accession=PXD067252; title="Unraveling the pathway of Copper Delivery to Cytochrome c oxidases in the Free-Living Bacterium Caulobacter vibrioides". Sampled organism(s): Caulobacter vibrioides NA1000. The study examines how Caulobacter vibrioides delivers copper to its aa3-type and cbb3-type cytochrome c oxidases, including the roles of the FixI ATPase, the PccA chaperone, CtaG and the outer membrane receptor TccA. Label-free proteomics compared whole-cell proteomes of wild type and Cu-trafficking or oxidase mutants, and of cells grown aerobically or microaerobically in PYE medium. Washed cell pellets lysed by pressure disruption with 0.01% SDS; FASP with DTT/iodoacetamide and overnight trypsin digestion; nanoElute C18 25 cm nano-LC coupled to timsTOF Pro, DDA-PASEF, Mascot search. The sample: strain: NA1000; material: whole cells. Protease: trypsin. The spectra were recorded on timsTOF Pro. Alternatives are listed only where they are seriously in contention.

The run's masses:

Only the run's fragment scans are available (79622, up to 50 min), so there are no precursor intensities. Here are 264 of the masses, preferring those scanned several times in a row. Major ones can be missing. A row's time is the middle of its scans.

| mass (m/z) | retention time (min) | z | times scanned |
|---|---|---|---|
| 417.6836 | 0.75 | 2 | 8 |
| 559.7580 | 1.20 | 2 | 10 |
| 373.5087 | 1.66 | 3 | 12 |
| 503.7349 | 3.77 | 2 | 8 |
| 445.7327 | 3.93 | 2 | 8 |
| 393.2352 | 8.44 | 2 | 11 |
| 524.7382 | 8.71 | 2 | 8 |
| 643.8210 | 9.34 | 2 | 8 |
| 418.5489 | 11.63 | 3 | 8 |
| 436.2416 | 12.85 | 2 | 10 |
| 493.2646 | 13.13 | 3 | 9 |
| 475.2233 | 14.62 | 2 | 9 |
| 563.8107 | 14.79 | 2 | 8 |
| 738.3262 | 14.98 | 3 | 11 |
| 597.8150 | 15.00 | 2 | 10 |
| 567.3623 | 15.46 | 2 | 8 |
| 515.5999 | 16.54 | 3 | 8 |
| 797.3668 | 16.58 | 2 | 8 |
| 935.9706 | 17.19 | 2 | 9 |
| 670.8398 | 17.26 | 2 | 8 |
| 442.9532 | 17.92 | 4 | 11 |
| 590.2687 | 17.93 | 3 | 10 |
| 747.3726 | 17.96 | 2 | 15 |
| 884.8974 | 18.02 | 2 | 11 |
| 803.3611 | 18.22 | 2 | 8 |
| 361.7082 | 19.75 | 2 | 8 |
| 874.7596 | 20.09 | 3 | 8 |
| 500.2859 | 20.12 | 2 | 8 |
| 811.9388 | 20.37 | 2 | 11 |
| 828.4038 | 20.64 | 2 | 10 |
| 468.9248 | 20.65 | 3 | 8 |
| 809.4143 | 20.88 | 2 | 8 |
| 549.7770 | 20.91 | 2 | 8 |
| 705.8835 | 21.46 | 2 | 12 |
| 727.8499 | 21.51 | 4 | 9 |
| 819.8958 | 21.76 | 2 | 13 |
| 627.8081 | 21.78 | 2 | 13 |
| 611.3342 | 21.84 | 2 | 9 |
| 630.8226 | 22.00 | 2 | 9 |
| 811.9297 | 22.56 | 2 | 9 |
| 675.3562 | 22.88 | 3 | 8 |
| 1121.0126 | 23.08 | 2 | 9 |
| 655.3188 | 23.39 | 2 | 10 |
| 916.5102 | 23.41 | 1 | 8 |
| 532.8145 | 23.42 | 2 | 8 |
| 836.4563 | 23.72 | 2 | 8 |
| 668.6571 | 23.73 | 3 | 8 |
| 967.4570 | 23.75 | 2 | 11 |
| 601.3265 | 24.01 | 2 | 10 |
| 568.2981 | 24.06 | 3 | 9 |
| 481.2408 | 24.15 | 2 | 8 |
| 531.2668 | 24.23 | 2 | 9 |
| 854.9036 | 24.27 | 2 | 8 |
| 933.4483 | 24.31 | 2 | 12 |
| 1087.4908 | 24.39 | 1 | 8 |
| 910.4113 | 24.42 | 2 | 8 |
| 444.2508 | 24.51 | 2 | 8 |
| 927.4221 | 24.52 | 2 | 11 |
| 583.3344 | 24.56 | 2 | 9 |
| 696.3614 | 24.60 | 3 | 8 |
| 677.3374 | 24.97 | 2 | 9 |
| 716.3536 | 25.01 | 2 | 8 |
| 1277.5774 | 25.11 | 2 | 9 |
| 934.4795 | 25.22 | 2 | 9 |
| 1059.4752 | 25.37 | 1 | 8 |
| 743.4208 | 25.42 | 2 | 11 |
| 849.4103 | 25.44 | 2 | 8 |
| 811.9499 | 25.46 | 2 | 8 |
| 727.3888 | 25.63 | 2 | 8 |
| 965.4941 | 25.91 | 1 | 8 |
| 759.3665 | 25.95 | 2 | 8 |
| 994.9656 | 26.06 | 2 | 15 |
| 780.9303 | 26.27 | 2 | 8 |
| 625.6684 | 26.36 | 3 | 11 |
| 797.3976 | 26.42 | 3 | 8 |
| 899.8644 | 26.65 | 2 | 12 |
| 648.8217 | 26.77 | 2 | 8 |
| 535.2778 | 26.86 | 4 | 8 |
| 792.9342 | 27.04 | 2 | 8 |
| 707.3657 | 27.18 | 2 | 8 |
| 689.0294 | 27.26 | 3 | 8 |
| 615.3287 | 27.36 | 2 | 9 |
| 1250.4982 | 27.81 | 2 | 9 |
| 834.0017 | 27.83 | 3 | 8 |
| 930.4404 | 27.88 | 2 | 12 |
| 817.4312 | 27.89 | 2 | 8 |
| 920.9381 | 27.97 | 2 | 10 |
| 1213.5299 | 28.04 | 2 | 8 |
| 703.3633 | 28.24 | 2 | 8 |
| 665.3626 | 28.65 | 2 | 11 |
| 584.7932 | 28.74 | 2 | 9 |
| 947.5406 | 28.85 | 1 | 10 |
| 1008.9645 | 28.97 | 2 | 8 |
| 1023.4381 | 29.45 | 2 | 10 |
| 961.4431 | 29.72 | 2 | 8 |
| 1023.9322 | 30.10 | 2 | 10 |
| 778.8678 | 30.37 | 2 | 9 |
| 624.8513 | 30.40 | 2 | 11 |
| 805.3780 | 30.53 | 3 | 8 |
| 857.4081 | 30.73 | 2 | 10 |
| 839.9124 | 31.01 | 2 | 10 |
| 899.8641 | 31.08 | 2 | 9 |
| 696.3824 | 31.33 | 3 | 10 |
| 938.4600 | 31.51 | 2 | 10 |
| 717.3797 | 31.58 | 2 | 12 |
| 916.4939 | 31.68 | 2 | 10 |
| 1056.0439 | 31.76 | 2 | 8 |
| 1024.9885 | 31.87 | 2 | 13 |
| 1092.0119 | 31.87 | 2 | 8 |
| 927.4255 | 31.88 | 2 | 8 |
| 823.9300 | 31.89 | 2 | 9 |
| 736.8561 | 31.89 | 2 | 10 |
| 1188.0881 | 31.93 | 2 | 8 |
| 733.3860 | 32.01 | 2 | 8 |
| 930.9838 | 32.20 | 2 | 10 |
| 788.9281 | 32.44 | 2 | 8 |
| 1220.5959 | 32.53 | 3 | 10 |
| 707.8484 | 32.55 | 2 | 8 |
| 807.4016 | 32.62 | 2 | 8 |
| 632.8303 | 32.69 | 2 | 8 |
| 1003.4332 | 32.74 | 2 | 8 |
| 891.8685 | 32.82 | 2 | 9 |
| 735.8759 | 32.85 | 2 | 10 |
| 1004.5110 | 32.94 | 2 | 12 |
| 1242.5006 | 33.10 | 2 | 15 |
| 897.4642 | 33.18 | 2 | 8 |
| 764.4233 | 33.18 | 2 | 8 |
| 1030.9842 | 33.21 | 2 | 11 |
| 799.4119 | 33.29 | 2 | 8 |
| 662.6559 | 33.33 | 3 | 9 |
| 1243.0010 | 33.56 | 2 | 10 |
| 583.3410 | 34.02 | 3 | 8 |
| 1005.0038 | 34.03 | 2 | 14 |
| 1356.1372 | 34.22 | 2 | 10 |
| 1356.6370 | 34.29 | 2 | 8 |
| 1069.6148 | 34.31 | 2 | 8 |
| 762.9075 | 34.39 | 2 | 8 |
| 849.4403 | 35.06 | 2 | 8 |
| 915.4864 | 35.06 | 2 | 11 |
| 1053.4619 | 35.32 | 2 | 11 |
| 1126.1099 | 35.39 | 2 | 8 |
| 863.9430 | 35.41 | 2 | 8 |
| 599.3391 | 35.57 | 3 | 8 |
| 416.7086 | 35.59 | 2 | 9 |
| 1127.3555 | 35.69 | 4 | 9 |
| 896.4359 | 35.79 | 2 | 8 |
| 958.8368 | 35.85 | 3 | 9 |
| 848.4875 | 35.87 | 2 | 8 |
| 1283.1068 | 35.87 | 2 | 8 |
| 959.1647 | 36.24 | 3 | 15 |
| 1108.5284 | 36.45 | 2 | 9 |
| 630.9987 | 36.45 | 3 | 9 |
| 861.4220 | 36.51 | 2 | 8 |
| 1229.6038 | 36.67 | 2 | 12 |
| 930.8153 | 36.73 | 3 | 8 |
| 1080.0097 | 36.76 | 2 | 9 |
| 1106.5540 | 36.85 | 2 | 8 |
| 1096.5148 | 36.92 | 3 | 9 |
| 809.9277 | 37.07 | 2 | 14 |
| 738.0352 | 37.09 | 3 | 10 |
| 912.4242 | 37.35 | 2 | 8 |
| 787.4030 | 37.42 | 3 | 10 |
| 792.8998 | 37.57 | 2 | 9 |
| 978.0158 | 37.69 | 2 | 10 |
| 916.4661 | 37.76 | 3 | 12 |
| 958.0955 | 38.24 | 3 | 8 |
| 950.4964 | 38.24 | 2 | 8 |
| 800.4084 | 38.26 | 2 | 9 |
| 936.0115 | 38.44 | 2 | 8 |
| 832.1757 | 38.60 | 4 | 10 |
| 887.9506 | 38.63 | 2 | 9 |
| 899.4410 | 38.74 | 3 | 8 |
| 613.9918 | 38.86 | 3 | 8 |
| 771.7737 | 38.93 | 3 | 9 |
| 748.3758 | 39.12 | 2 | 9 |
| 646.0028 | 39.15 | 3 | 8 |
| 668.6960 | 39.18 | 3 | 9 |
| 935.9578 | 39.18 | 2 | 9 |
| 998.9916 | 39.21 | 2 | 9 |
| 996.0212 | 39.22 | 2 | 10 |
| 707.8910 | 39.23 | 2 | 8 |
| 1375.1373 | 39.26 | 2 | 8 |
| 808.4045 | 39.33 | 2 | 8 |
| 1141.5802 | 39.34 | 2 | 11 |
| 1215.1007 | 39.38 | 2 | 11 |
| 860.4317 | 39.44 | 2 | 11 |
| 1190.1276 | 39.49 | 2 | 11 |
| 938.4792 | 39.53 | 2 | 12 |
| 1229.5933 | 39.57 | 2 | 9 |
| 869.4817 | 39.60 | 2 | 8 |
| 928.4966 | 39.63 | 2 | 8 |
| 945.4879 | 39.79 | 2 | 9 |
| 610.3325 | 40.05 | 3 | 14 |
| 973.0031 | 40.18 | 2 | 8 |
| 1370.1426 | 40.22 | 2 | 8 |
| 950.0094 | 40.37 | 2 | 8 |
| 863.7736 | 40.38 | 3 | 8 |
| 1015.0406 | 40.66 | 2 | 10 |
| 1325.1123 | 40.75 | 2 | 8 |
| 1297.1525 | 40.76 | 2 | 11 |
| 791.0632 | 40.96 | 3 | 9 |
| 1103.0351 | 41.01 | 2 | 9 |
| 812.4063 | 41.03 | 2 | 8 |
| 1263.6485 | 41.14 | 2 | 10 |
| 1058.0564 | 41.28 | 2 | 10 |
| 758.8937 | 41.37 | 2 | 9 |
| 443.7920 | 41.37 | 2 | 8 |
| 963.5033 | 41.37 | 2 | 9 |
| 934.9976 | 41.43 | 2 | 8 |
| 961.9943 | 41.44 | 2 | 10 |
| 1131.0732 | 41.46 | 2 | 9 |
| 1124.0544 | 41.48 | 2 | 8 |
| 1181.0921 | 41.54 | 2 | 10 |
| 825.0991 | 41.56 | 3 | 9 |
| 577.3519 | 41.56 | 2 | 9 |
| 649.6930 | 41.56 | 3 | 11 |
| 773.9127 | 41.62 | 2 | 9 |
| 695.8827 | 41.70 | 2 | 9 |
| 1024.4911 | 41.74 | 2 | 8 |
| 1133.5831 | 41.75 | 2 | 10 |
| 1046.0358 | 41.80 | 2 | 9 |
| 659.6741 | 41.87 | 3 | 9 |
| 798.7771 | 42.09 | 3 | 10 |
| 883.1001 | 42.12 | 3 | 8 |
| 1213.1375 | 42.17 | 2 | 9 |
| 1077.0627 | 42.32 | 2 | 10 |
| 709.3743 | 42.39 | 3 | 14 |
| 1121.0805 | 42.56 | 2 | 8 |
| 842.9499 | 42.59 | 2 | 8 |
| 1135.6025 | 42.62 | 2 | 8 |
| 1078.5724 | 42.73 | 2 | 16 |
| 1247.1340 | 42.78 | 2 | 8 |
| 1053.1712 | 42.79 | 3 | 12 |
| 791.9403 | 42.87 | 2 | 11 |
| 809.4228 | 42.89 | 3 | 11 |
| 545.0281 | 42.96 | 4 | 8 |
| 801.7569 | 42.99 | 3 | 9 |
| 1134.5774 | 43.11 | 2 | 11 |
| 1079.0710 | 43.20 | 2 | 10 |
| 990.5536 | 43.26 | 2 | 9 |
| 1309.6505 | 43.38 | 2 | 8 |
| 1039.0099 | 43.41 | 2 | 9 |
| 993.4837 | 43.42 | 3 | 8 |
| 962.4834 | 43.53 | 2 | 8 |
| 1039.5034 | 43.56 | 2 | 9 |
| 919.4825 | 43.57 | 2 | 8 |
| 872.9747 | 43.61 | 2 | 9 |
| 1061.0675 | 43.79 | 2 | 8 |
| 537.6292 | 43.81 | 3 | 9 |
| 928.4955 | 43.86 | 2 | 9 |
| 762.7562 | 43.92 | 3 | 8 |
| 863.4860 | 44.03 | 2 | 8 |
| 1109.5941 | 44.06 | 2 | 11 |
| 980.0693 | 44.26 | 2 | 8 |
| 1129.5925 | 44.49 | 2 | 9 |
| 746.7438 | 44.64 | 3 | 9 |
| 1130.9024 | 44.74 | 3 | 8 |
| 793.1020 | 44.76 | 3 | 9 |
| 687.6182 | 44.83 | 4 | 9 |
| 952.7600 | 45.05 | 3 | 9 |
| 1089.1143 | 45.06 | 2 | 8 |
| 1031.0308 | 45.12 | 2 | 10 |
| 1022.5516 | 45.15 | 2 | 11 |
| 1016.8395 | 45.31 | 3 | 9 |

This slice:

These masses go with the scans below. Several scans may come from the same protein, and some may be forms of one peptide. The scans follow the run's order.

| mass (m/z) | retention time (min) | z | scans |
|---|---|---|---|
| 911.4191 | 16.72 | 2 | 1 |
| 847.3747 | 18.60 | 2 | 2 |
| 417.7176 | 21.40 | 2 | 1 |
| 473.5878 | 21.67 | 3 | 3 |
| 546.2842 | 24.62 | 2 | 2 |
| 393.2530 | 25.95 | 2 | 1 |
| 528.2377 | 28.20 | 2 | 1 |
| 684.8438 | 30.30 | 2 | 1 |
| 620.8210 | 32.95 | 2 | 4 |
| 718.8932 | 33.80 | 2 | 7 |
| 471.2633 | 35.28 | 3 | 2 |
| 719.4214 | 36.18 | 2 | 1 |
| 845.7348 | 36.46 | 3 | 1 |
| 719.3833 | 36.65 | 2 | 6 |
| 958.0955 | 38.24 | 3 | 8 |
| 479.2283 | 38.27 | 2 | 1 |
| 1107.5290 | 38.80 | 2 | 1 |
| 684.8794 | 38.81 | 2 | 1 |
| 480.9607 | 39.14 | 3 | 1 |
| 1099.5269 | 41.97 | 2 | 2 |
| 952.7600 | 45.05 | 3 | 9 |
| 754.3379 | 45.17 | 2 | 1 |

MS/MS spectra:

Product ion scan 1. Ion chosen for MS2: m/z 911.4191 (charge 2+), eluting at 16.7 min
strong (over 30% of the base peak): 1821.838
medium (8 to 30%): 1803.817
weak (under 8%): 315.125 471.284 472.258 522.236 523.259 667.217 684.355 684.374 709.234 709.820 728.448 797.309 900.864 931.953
Assignments: y4 522.236; b7 684.374; p 1821.838
Sequence: KAAAENVHC[+57.0215]YGVNTC[+57.0215]K, toss-up, 60%; or another sequence or form, toss-up, 40%
Source protein: Silver efflux pump (CCNA_03001, A0A0H3CDN1), if the peptide is right

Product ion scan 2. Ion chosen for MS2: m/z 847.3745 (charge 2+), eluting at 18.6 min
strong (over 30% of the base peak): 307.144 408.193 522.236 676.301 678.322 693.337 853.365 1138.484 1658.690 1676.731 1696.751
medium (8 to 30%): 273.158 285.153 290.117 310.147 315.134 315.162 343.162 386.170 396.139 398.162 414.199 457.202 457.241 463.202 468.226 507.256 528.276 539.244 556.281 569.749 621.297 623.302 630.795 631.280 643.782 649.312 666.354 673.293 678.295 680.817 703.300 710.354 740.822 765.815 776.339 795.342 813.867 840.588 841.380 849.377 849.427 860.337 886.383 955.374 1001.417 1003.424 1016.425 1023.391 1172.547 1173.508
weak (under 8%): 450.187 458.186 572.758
Assignments: y2-NH3 290.117; y2 307.144; AEN internal 315.134; b4 343.162; AAEN internal 386.170; y3 408.193; AENV internal 414.199; b5 457.202; y4 522.236; a6 528.276; b6-NH3 539.244; b6 556.281; y9 2+ 569.749; y5 621.297; b12 2+ 643.782; y11 2+ 676.301; y6 678.322; b7 693.337; y12 2+ 740.822; b14-NH3 2+ 765.815; y13 2+ 776.339; y7 841.380; b8 853.365; y8 1001.417; b9 1016.425; y9 1138.484
Sequence: AAAENVHC[+57.0215]YGVNTC[+57.0215]K, near certain, 99%
Source protein: Silver efflux pump (CCNA_03001, A0A0H3CDN1)

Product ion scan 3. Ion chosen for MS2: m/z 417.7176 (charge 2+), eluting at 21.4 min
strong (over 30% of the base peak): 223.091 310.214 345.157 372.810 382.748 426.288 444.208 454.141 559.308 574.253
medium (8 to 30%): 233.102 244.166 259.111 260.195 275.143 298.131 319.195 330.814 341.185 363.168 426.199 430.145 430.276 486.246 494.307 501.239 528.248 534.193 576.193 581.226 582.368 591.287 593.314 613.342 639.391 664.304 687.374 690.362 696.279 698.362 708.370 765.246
Assignments: y2 244.166; b2-NH3 259.111; y3-H2O 341.185; b3-H2O 345.157; b3 363.168; QSID internal 444.208; y5 559.308; b5-NH3 574.253; b5 591.287; y6 687.374
Sequence: FQSIDPK, very likely, 90%
Source protein: Cytosine-specific methyltransferase (CCNA_01085, A0A0H3C5I3)

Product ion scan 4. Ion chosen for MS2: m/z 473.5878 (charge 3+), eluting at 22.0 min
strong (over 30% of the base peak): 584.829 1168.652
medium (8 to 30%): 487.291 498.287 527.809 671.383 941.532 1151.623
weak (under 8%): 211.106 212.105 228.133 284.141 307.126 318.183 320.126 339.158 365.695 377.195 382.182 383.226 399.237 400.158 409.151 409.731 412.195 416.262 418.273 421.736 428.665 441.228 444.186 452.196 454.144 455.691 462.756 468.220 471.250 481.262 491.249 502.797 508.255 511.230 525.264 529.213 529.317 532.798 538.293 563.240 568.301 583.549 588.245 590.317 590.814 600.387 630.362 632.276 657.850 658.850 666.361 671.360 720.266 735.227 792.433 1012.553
Assignments: NL internal 228.133; y4-NH3 399.237; y4 416.262; y9-NH3 2+ 462.756; y10 2+ 527.809; y11 2+ 584.829; y12-NH3 2+ 657.850; y12 2+ 666.361; y7 671.383; y9 941.532; y11-NH3 1151.623; y11 1168.652
Sequence: SYNLNRPSAAVAR, near certain, 99%
Source protein: Cytosine-specific methyltransferase (CCNA_01085, A0A0H3C5I3)

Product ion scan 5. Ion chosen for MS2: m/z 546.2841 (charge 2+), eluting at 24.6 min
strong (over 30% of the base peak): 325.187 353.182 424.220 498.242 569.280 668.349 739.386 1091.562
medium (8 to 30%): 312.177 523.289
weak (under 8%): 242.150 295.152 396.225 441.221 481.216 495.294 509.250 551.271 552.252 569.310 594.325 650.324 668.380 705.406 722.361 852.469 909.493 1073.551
Assignments: AGL internal 242.150; y2-NH3 295.152; y2 312.177; a4 325.187; b4 353.182; a5 396.225; b5 424.220; y3 441.221; y4-NH3 481.216; a6 495.294; y4 498.242; b6 523.289; y5-H2O 551.271; y5-NH3 552.252; y5 569.280; b7 594.325; y6 668.349; y7-NH3 722.361; y7 739.386; y8 852.469; y9 909.493; p 1091.562
Sequence: [-17.0265]-QAGLAVAGEHR, near certain, 99%
Source protein: TonB accessory protein exbB (exbB, A0A0H3CAE9)

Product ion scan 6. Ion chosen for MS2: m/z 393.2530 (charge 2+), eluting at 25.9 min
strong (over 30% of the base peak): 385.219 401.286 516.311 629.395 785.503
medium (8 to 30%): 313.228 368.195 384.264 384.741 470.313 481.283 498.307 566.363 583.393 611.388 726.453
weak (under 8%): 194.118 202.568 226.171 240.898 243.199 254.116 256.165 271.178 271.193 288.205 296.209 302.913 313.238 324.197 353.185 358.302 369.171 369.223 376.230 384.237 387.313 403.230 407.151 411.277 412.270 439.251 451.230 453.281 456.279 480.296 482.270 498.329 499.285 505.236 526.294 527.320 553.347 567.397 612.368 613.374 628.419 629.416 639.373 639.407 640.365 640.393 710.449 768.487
Assignments: -
Sequence: no peptide assigned

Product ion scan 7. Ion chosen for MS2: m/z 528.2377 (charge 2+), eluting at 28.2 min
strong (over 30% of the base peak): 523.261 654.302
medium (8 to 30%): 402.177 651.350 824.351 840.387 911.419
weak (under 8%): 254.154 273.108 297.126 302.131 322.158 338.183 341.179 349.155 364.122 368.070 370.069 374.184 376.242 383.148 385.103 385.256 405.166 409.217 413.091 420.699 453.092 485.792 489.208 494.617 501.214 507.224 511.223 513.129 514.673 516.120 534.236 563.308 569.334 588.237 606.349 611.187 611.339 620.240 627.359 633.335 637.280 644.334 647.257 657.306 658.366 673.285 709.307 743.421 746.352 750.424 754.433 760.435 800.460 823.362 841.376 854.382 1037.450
Assignments: y2 338.183; a4 374.184; b4 402.177; y3 409.217; y6 2+ 420.699; y4 523.261; y5-NH3 637.280; b6 647.257; y5 654.302; y6-NH3 823.362; y6 840.387; y7 911.419
Sequence: SGAWMNAYR, near certain, 99%
Source protein: Peptidyl-dipeptidase DCP (CCNA_03816, A0A0H3CG38)

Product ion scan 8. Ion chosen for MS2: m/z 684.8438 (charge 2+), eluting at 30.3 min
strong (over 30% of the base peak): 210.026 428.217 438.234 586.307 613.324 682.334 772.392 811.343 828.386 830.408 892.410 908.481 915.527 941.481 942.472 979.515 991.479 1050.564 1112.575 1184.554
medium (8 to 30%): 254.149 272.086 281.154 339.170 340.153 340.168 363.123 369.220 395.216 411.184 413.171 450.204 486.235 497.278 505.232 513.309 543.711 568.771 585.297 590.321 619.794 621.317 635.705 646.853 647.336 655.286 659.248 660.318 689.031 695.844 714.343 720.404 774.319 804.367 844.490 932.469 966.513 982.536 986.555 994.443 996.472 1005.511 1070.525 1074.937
Assignments: b4-NH3 411.184; b4 428.217; y3 438.234; y4 585.297; y5 714.343; y6 828.386; y7 941.481; y8 1070.525; y9 1184.554
Sequence: ALNEINQ[+0.9840]FYQK, very likely, 95%
Source protein: Alpha-S2-casein (CSN1S2, P02663, Bos taurus), a common contaminant

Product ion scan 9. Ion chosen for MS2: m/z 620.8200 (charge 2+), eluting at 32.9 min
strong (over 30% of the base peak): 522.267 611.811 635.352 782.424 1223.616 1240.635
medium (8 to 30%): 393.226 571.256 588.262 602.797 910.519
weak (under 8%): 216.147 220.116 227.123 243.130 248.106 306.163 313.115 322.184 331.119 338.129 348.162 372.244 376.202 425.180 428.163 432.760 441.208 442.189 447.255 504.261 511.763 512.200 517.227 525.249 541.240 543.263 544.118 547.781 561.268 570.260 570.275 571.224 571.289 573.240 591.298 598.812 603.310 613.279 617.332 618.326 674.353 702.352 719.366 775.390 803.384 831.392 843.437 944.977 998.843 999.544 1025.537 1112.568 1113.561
Assignments: b3-H2O 313.115; y2 322.184; b3 331.119; y3-NH3 376.202; y3 393.226; b4-H2O 441.208; b4-NH3 442.189; y7-NH3 2+ 447.255; y4-H2O 504.261; y4 522.267; b9-NH3 2+ 525.249; y9-H2O 2+ 547.781; p-H2O 2+ 611.811; y5-H2O 617.332; y5-NH3 618.326; y5 635.352; b6-NH3 702.352; b6 719.366; y6 782.424; b7-NH3 831.392; y7 910.519; y8 1025.537; y9 1112.568; p 1240.635
Sequence: QSDKFLEAFR, near certain, 99%
Source protein: TonB accessory protein exbB (exbB, A0A0H3CAE9)

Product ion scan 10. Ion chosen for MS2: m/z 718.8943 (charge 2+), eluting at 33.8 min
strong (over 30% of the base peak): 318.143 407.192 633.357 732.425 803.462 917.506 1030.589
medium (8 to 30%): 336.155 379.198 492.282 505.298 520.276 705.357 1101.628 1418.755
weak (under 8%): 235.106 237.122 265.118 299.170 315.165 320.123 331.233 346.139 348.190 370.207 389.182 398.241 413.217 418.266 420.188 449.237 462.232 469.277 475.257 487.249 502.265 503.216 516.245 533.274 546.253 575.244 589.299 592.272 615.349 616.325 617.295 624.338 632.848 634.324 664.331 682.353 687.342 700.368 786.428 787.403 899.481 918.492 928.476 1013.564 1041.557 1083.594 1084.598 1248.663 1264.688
Assignments: YA internal 235.106; TY-CO internal 237.122; TY internal 265.118; AIN internal 299.170; VQS internal 315.165; b3-H2O 318.143; y3 331.233; b3 336.155; YAI internal 348.190; AINA internal 370.207; a4 379.198; b4-H2O 389.182; INAV internal 398.241; b4 407.192; NAVQ internal 413.217; y4 418.266; TYAI internal 449.237; YAIN internal 462.232; a5 492.282; b5-H2O 502.265; y5 505.298; b5 520.276; y6-H2O 615.349; y6-NH3 616.325; b6-NH3 617.295; y12-NH3 2+ 624.338; y12 2+ 632.848; y6 633.357; b6 634.324; b7-H2O 687.342; b7 705.357; y7 732.425; b8-NH3 787.403; y8 803.462; y9 917.506; y10-NH3 1013.564; y10 1030.589; y11-NH3 1084.598; y11 1101.628; y12 1264.688
Sequence: ATYAINAVQSSLAK, near certain, 99%
Source protein: TonB accessory protein exbB (exbB, A0A0H3CAE9)

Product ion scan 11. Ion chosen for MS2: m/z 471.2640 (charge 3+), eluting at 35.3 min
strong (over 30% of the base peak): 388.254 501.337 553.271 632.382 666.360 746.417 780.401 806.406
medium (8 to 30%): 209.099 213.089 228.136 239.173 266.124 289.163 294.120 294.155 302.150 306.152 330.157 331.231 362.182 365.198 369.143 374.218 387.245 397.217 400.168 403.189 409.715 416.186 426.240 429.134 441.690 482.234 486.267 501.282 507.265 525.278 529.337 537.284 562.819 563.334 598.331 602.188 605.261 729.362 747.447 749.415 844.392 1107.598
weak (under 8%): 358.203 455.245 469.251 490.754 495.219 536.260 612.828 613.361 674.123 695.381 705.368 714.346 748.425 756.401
Assignments: IN internal 228.136; HGA internal 266.124; VHG internal 294.155; MLG internal 302.150; y3 331.231; y7-NH3 2+ 365.198; y4 388.254; b5 482.234; y5 501.337; a6 525.278; b6 553.271; y11 2+ 562.819; y6 632.382; b7 666.360; y7 746.417; b8 780.401; y11-NH3 1107.598
Sequence: TSVHGAINMLGLAK, near certain, 99%
Source protein: dTDP-glucose 4,6-dehydratase (CCNA_01204, A0A0H3C7D3)

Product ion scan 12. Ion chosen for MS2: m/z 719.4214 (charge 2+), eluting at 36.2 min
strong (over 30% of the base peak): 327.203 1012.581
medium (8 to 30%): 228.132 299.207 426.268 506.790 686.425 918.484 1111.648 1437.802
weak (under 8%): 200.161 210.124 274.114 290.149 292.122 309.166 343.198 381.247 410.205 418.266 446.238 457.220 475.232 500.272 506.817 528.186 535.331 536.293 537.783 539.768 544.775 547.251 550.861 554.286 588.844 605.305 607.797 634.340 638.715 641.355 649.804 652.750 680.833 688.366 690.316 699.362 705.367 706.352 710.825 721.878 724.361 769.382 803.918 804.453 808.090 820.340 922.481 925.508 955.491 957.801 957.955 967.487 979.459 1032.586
Assignments: b2-H2O 210.124; b2 228.132; a3 299.207; b3 327.203; b4 426.268; y9 2+ 506.790; y6 686.425; y9 1012.581; y10 1111.648
Sequence: NIVVPTQPTITVR, very likely, 90%
Source protein: Cytosine-specific methyltransferase (CCNA_01085, A0A0H3C5I3)

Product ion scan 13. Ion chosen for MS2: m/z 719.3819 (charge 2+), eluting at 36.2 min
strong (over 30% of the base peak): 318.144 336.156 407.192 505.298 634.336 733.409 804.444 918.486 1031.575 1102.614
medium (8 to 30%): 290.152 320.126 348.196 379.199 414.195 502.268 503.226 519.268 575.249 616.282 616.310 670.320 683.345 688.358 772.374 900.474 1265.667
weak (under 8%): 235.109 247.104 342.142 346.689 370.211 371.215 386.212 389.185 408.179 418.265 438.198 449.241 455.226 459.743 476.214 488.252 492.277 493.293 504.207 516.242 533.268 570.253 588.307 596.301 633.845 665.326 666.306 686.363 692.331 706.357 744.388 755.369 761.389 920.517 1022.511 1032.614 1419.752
Compared with scan 10, the neutral mass is about 0.98 Da heavier. Recurring here: scan 10's b3, b4, y4 and y5. Moved by the same mass: scan 10's y6 to 634.336, y7 to 733.409, y8 to 804.444, y9 to 918.486, y10 to 1031.575.
Assignments: YA internal 235.109; b3-H2O 318.144; b3 336.156; AINA internal 370.211; a4 379.199; b4-H2O 389.185; b4 407.192; NAVQ[+0.9840] internal 414.195; y4 418.265; TYAI internal 449.241; y9 2+ 459.743; b5-H2O 502.268; y5 505.298; b6-H2O 616.310; y6 634.336; y7 733.409; y8 804.444; y9-H2O 900.474; y9 918.486; y10 1031.575; y11 1102.614; y12 1265.667
Sequence: ATYAINAVQ[+0.9840]SSLAK, near certain, 99%
Source protein: TonB accessory protein exbB (exbB, A0A0H3CAE9)

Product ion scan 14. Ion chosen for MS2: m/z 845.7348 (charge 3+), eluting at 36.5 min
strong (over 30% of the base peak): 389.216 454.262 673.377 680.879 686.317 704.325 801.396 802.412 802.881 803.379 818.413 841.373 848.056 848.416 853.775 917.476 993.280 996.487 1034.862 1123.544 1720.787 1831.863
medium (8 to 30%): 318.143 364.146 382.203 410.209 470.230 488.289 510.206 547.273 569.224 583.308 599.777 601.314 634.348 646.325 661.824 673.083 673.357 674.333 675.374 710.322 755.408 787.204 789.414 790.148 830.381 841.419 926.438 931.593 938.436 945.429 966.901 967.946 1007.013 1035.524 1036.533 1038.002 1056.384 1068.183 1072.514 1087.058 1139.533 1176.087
Assignments: b3 364.146; y3 389.216; y4 488.289; y6 673.357; b7-H2O 686.317; b7 704.325; y14 2+ 802.881; y14 2+ 13C 803.379; y9 1035.524; y20 2+ 1038.002; y17 1831.863
Sequence: EFSPSGVIGGPPC[+57.0215]QSFSQANVNQK, very likely, 90%
Source protein: Cytosine-specific methyltransferase (CCNA_01085, A0A0H3C5I3)

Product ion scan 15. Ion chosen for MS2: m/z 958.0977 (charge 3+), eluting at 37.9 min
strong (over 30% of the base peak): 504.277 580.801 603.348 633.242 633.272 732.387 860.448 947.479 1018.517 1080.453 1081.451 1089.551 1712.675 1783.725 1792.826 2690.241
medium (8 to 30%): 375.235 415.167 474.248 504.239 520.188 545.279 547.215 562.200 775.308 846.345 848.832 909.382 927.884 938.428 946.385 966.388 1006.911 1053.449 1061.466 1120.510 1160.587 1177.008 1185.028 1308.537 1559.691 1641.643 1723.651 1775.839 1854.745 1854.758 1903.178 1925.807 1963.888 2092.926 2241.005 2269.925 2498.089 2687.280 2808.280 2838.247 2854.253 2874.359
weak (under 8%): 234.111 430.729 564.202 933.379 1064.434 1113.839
Assignments: y3 375.235; PMAD internal 415.167; y7 2+ 430.729; y8 2+ 474.248; b5 504.239; y4 504.277; y10 2+ 545.279; PMADM[+15.9949] internal 562.200; y11 2+ 580.801; y5 603.348; PMADM[+15.9949]A internal 633.242; b6 633.272; y6 732.387; y7 860.448; b8 909.382; y8 947.479; y9 1018.517; b10 1080.453; b10 13C 1081.451; y10 1089.551; y21 2+ 1120.510; y11 1160.587; y22 2+ 1185.028; b12 1308.537; b15 1641.643; b16 1712.675; b17 1783.725; y17 1792.826; b18 1854.758; b19 1925.807; y19 1963.888; y20 2092.926; b22 2269.925; y23 2498.089
Sequence: ISSSEEFEGNPMADM[+15.9949]AAAASQEVELSR, very likely, 95%; or ISSSEEFEGNPM[+15.9949]ADMAAAASQEVELSR, long shot, 5%
Too few site-determining ions to place the modification firmly.
Source protein: TonB accessory protein exbB (exbB, A0A0H3CAE9)

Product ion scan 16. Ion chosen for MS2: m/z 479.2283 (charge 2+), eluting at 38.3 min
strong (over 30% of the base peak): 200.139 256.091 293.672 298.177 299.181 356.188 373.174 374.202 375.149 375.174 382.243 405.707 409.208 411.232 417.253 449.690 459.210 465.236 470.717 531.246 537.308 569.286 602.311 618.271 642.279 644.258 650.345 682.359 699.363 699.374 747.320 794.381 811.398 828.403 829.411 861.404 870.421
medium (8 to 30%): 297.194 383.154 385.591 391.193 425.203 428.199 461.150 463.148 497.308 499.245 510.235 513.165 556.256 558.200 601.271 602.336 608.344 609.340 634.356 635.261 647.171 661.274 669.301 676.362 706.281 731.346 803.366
Assignments: -
Sequence: unassigned

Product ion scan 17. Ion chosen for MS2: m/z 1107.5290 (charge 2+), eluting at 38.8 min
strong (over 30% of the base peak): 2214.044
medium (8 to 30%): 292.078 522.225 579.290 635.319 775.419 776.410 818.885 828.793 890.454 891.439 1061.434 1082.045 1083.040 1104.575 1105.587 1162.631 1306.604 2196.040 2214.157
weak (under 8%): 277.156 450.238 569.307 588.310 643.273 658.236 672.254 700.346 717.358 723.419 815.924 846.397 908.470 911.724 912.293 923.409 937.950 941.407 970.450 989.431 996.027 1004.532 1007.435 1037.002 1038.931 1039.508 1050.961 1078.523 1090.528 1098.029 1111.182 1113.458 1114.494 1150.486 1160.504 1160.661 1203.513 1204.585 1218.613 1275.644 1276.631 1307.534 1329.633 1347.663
Assignments: b2 277.156; y4 579.290; y13 2+ 717.358; y6 775.419; y9 1104.575; y9 13C 1105.587; y10 1218.613; y11 1275.644; b12-H2O 1306.604; y12-NH3 1329.633; p 2214.044
Sequence: LYEDIM[+15.9949]SAGNTIDPVEQFR, near certain, 99%
Source protein: Peptidyl-dipeptidase DCP (CCNA_03816, A0A0H3CG38)

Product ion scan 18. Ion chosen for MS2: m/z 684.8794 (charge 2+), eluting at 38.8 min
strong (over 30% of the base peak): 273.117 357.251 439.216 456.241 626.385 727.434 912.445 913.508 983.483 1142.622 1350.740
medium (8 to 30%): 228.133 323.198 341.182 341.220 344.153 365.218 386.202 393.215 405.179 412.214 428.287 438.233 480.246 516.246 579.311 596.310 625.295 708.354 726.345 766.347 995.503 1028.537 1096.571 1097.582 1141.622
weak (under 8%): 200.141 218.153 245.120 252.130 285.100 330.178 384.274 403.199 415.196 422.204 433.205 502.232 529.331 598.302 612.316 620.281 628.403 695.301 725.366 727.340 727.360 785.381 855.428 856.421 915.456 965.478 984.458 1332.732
Assignments: a2 200.141; b2 228.133; b3 341.220; y3 357.251; LDW internal 415.196; y4 428.287; b4-H2O 438.233; b4-NH3 439.216; b4 456.241; LDWT internal 516.246; y5 529.331; b5-NH3 625.295; y6 626.385; b6-H2O 725.366; b6-NH3 726.345; y7 727.434; y8 913.508; y9 1028.537; y10 1141.622
Sequence: QVLDWTPTAPLK, near certain, 99%
Source protein: dTDP-glucose 4,6-dehydratase (CCNA_01204, A0A0H3C7D3)
Another precursor seems to contribute: SGQLAGFEVDFAK, charge 2, m/z 684.84; its peaks: b3 273.117; y3 365.218; b4 386.202; y4 480.246; y5 579.311; y6 708.354; y8 912.445; y9 983.483; y10 1096.571

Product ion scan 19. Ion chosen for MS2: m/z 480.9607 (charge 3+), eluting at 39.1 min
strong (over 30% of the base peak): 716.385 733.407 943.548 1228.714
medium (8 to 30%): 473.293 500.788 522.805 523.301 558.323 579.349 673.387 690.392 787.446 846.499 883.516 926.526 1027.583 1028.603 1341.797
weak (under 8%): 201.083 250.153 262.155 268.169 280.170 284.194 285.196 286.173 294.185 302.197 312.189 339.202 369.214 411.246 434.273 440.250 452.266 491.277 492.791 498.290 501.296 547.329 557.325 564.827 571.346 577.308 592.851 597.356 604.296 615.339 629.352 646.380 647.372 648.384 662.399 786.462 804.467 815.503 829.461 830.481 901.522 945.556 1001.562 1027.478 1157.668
Assignments: b3 284.194; ALT internal 286.173; LTP internal 312.189; PISA internal 369.214; y3-NH3 411.246; y9 2+ 522.805; y9 2+ 13C 523.301; y4-NH3 558.323; y10 2+ 579.349; y5-NH3 629.352; y5 646.380; y12-H2O 2+ 662.399; y6-NH3 716.385; y6 733.407; y7-NH3 829.461; y7 846.499; y8-NH3 926.526; y8 943.548; y9-NH3 1027.583; y10 1157.668; y11 1228.714; y12 1341.797
Sequence: VLALTPISAFRPR, near certain, 99%
Source protein: NAD kinase (nadK, P58056)

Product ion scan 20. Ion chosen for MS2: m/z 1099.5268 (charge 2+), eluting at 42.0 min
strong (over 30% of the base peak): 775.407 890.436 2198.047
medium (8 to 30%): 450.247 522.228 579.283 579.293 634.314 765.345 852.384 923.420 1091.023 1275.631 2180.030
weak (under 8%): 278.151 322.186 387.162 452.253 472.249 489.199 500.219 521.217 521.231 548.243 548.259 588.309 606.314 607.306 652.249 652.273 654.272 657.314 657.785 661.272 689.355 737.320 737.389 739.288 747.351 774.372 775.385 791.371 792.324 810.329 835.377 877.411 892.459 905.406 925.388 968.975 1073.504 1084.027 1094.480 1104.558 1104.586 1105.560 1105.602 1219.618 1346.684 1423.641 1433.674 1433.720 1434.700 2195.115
Relative to scan 17, this peptide measures about 16.00 Da lighter. Shared peaks include scan 17's y4, y6, y9 and y11.
Assignments: y2 322.186; y3 450.247; EDIM internal 489.199; b4 521.231; y4 579.293; a5 606.314; b5 634.314; b6-H2O 747.351; b6 765.345; y14-NH3 2+ 774.372; y6 775.407; b7 852.384; y7 890.436; b8-H2O 905.406; b8 923.420; p-NH3 2+ 1091.023; b10 1094.480; y9 1104.558; y9 13C 1105.560; y11 1275.631; y12 1346.684; b13 1423.641; y13 1433.720; p 2198.047
Sequence: LYEDIMSAGNTIDPVEQFR, near certain, 99%
Source protein: Peptidyl-dipeptidase DCP (CCNA_03816, A0A0H3CG38)

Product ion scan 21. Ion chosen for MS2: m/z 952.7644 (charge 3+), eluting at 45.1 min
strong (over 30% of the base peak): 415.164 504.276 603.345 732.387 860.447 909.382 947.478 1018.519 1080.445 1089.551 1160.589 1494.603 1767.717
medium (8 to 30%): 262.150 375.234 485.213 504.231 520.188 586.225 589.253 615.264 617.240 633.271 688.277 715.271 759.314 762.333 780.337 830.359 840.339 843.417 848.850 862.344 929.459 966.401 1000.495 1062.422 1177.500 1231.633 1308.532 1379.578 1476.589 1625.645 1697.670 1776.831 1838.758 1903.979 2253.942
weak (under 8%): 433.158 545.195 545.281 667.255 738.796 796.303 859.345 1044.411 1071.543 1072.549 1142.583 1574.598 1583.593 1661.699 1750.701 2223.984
Against scan 15, this peptide measures about 16.00 Da lighter. The peaks in common include scan 15's y5, y6, y7, y8, y9, y10, y10 2+ and y11. Moved by the same mass: that scan's b15 to 1625.645, b17 to 1767.717, b18 to 1838.758, b22 to 2253.942, y17 to 1776.831.
Assignments: y2 262.150; y3 375.234; PMAD internal 415.164; SSEE internal 433.158; b5 504.231; y4 504.276; y10 2+ 545.281; y5 603.345; b6-H2O 615.264; PMADMA internal 617.240; b6 633.271; y6 732.387; b7-H2O 762.333; b7 780.337; y7-NH3 843.417; y7 860.447; b8 909.382; y8-H2O 929.459; y8 947.478; b9 966.401; y9-H2O 1000.495; y9 1018.519; y10-H2O 1071.543; y10-H2O 13C 1072.549; b10 1080.445; y10 1089.551; y11-H2O 1142.583; y11 1160.589; b11 1177.500; y12 1231.633; b12 1308.532; b13 1379.578; b14-H2O 1476.589; b14 1494.603; b15 1625.645; b17-NH3 1750.701; b17 1767.717; y17 1776.831; b18 1838.758; y21 2223.984; b22 2253.942
Sequence: ISSSEEFEGNPMADMAAAASQEVELSR, near certain, 99%
Source protein: TonB accessory protein exbB (exbB, A0A0H3CAE9)

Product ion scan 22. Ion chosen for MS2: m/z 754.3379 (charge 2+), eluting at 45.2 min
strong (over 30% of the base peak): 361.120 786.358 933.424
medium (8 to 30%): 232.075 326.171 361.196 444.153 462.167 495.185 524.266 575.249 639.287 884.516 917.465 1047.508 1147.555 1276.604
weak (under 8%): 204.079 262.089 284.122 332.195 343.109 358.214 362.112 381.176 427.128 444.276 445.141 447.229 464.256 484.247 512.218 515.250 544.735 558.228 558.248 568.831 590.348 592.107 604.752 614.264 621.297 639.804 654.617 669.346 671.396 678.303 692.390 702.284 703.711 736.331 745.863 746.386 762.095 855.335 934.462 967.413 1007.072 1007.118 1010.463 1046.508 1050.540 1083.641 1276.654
Assignments: a2 204.079; b2 232.075; b3-H2O 343.109; b3 361.120; y2 361.196; b4-H2O 444.153; b4 462.167; y7-NH3 2+ 515.250; y3 524.266; b5 575.249; y4 639.287; y5 786.358; y6 933.424; y7 1046.508; y8 1147.555; y9 1276.604
Sequence: C[+57.0215]AETLFFDYWR, near certain, 99%
Source protein: dTDP-glucose 4,6-dehydratase (CCNA_01204, A0A0H3C7D3)

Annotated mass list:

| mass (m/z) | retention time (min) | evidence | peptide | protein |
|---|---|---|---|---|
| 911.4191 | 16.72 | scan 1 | KAAAENVHC[+57.0215]YGVNTC[+57.0215]K (uncertain) | Silver efflux pump (A0A0H3CDN1), if the peptide is right |
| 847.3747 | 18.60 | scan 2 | AAAENVHC[+57.0215]YGVNTC[+57.0215]K | Silver efflux pump (A0A0H3CDN1) |
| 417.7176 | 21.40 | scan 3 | FQSIDPK | Cytosine-specific methyltransferase (A0A0H3C5I3) |
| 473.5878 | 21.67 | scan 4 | SYNLNRPSAAVAR | Cytosine-specific methyltransferase (A0A0H3C5I3) |
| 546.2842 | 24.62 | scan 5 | [-17.0265]-QAGLAVAGEHR | exbB |
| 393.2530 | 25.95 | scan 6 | not assigned | - |
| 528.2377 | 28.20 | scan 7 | SGAWMNAYR | Peptidyl-dipeptidase DCP (A0A0H3CG38) |
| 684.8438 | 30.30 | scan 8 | ALNEINQ[+0.9840]FYQK | CSN1S2 of Bos taurus, a contaminant |
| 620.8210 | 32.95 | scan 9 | QSDKFLEAFR | exbB |
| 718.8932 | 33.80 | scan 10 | ATYAINAVQSSLAK | exbB |
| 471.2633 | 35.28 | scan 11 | TSVHGAINMLGLAK | dTDP-glucose 4,6-dehydratase (A0A0H3C7D3) |
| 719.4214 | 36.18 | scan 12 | NIVVPTQPTITVR | Cytosine-specific methyltransferase (A0A0H3C5I3) |
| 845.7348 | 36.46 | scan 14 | EFSPSGVIGGPPC[+57.0215]QSFSQANVNQK | Cytosine-specific methyltransferase (A0A0H3C5I3) |
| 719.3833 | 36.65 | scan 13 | ATYAINAVQ[+0.9840]SSLAK | exbB |
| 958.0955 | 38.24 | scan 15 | ISSSEEFEGNPMADM[+15.9949]AAAASQEVELSR (site uncertain) | exbB |
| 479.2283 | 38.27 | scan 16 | not assigned | - |
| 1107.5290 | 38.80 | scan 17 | LYEDIM[+15.9949]SAGNTIDPVEQFR | Peptidyl-dipeptidase DCP (A0A0H3CG38) |
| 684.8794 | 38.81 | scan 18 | QVLDWTPTAPLK | dTDP-glucose 4,6-dehydratase (A0A0H3C7D3) |
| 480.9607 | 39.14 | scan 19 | VLALTPISAFRPR | nadK |
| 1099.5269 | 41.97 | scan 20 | LYEDIMSAGNTIDPVEQFR | Peptidyl-dipeptidase DCP (A0A0H3CG38) |
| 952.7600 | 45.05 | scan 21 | ISSSEEFEGNPMADMAAAASQEVELSR | exbB |
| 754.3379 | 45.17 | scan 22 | C[+57.0215]AETLFFDYWR | dTDP-glucose 4,6-dehydratase (A0A0H3C7D3) |

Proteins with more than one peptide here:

- Scans 3, 4, 12 and 14: 4 peptides of Cytosine-specific methyltransferase (CCNA_01085, A0A0H3C5I3). These scans cover residues 37-49, 68-91 and 179-198 of its 335 residues.
- Scans 5, 9, 10, 13, 15 and 21: 4 peptides of TonB accessory protein exbB (exbB, A0A0H3CAE9). These scans cover residues 121-130, 141-178 and 185-198 of its 302 residues.
- Scans 7, 17 and 20: 2 peptides of Peptidyl-dipeptidase DCP (CCNA_03816, A0A0H3CG38). These scans cover residues 445-453 and 666-684 of its 708 residues.
- Scans 11, 18 and 22: 3 peptides of dTDP-glucose 4,6-dehydratase (CCNA_01204, A0A0H3C7D3). These scans cover residues 93-106, 152-162 and 287-298 of its 315 residues.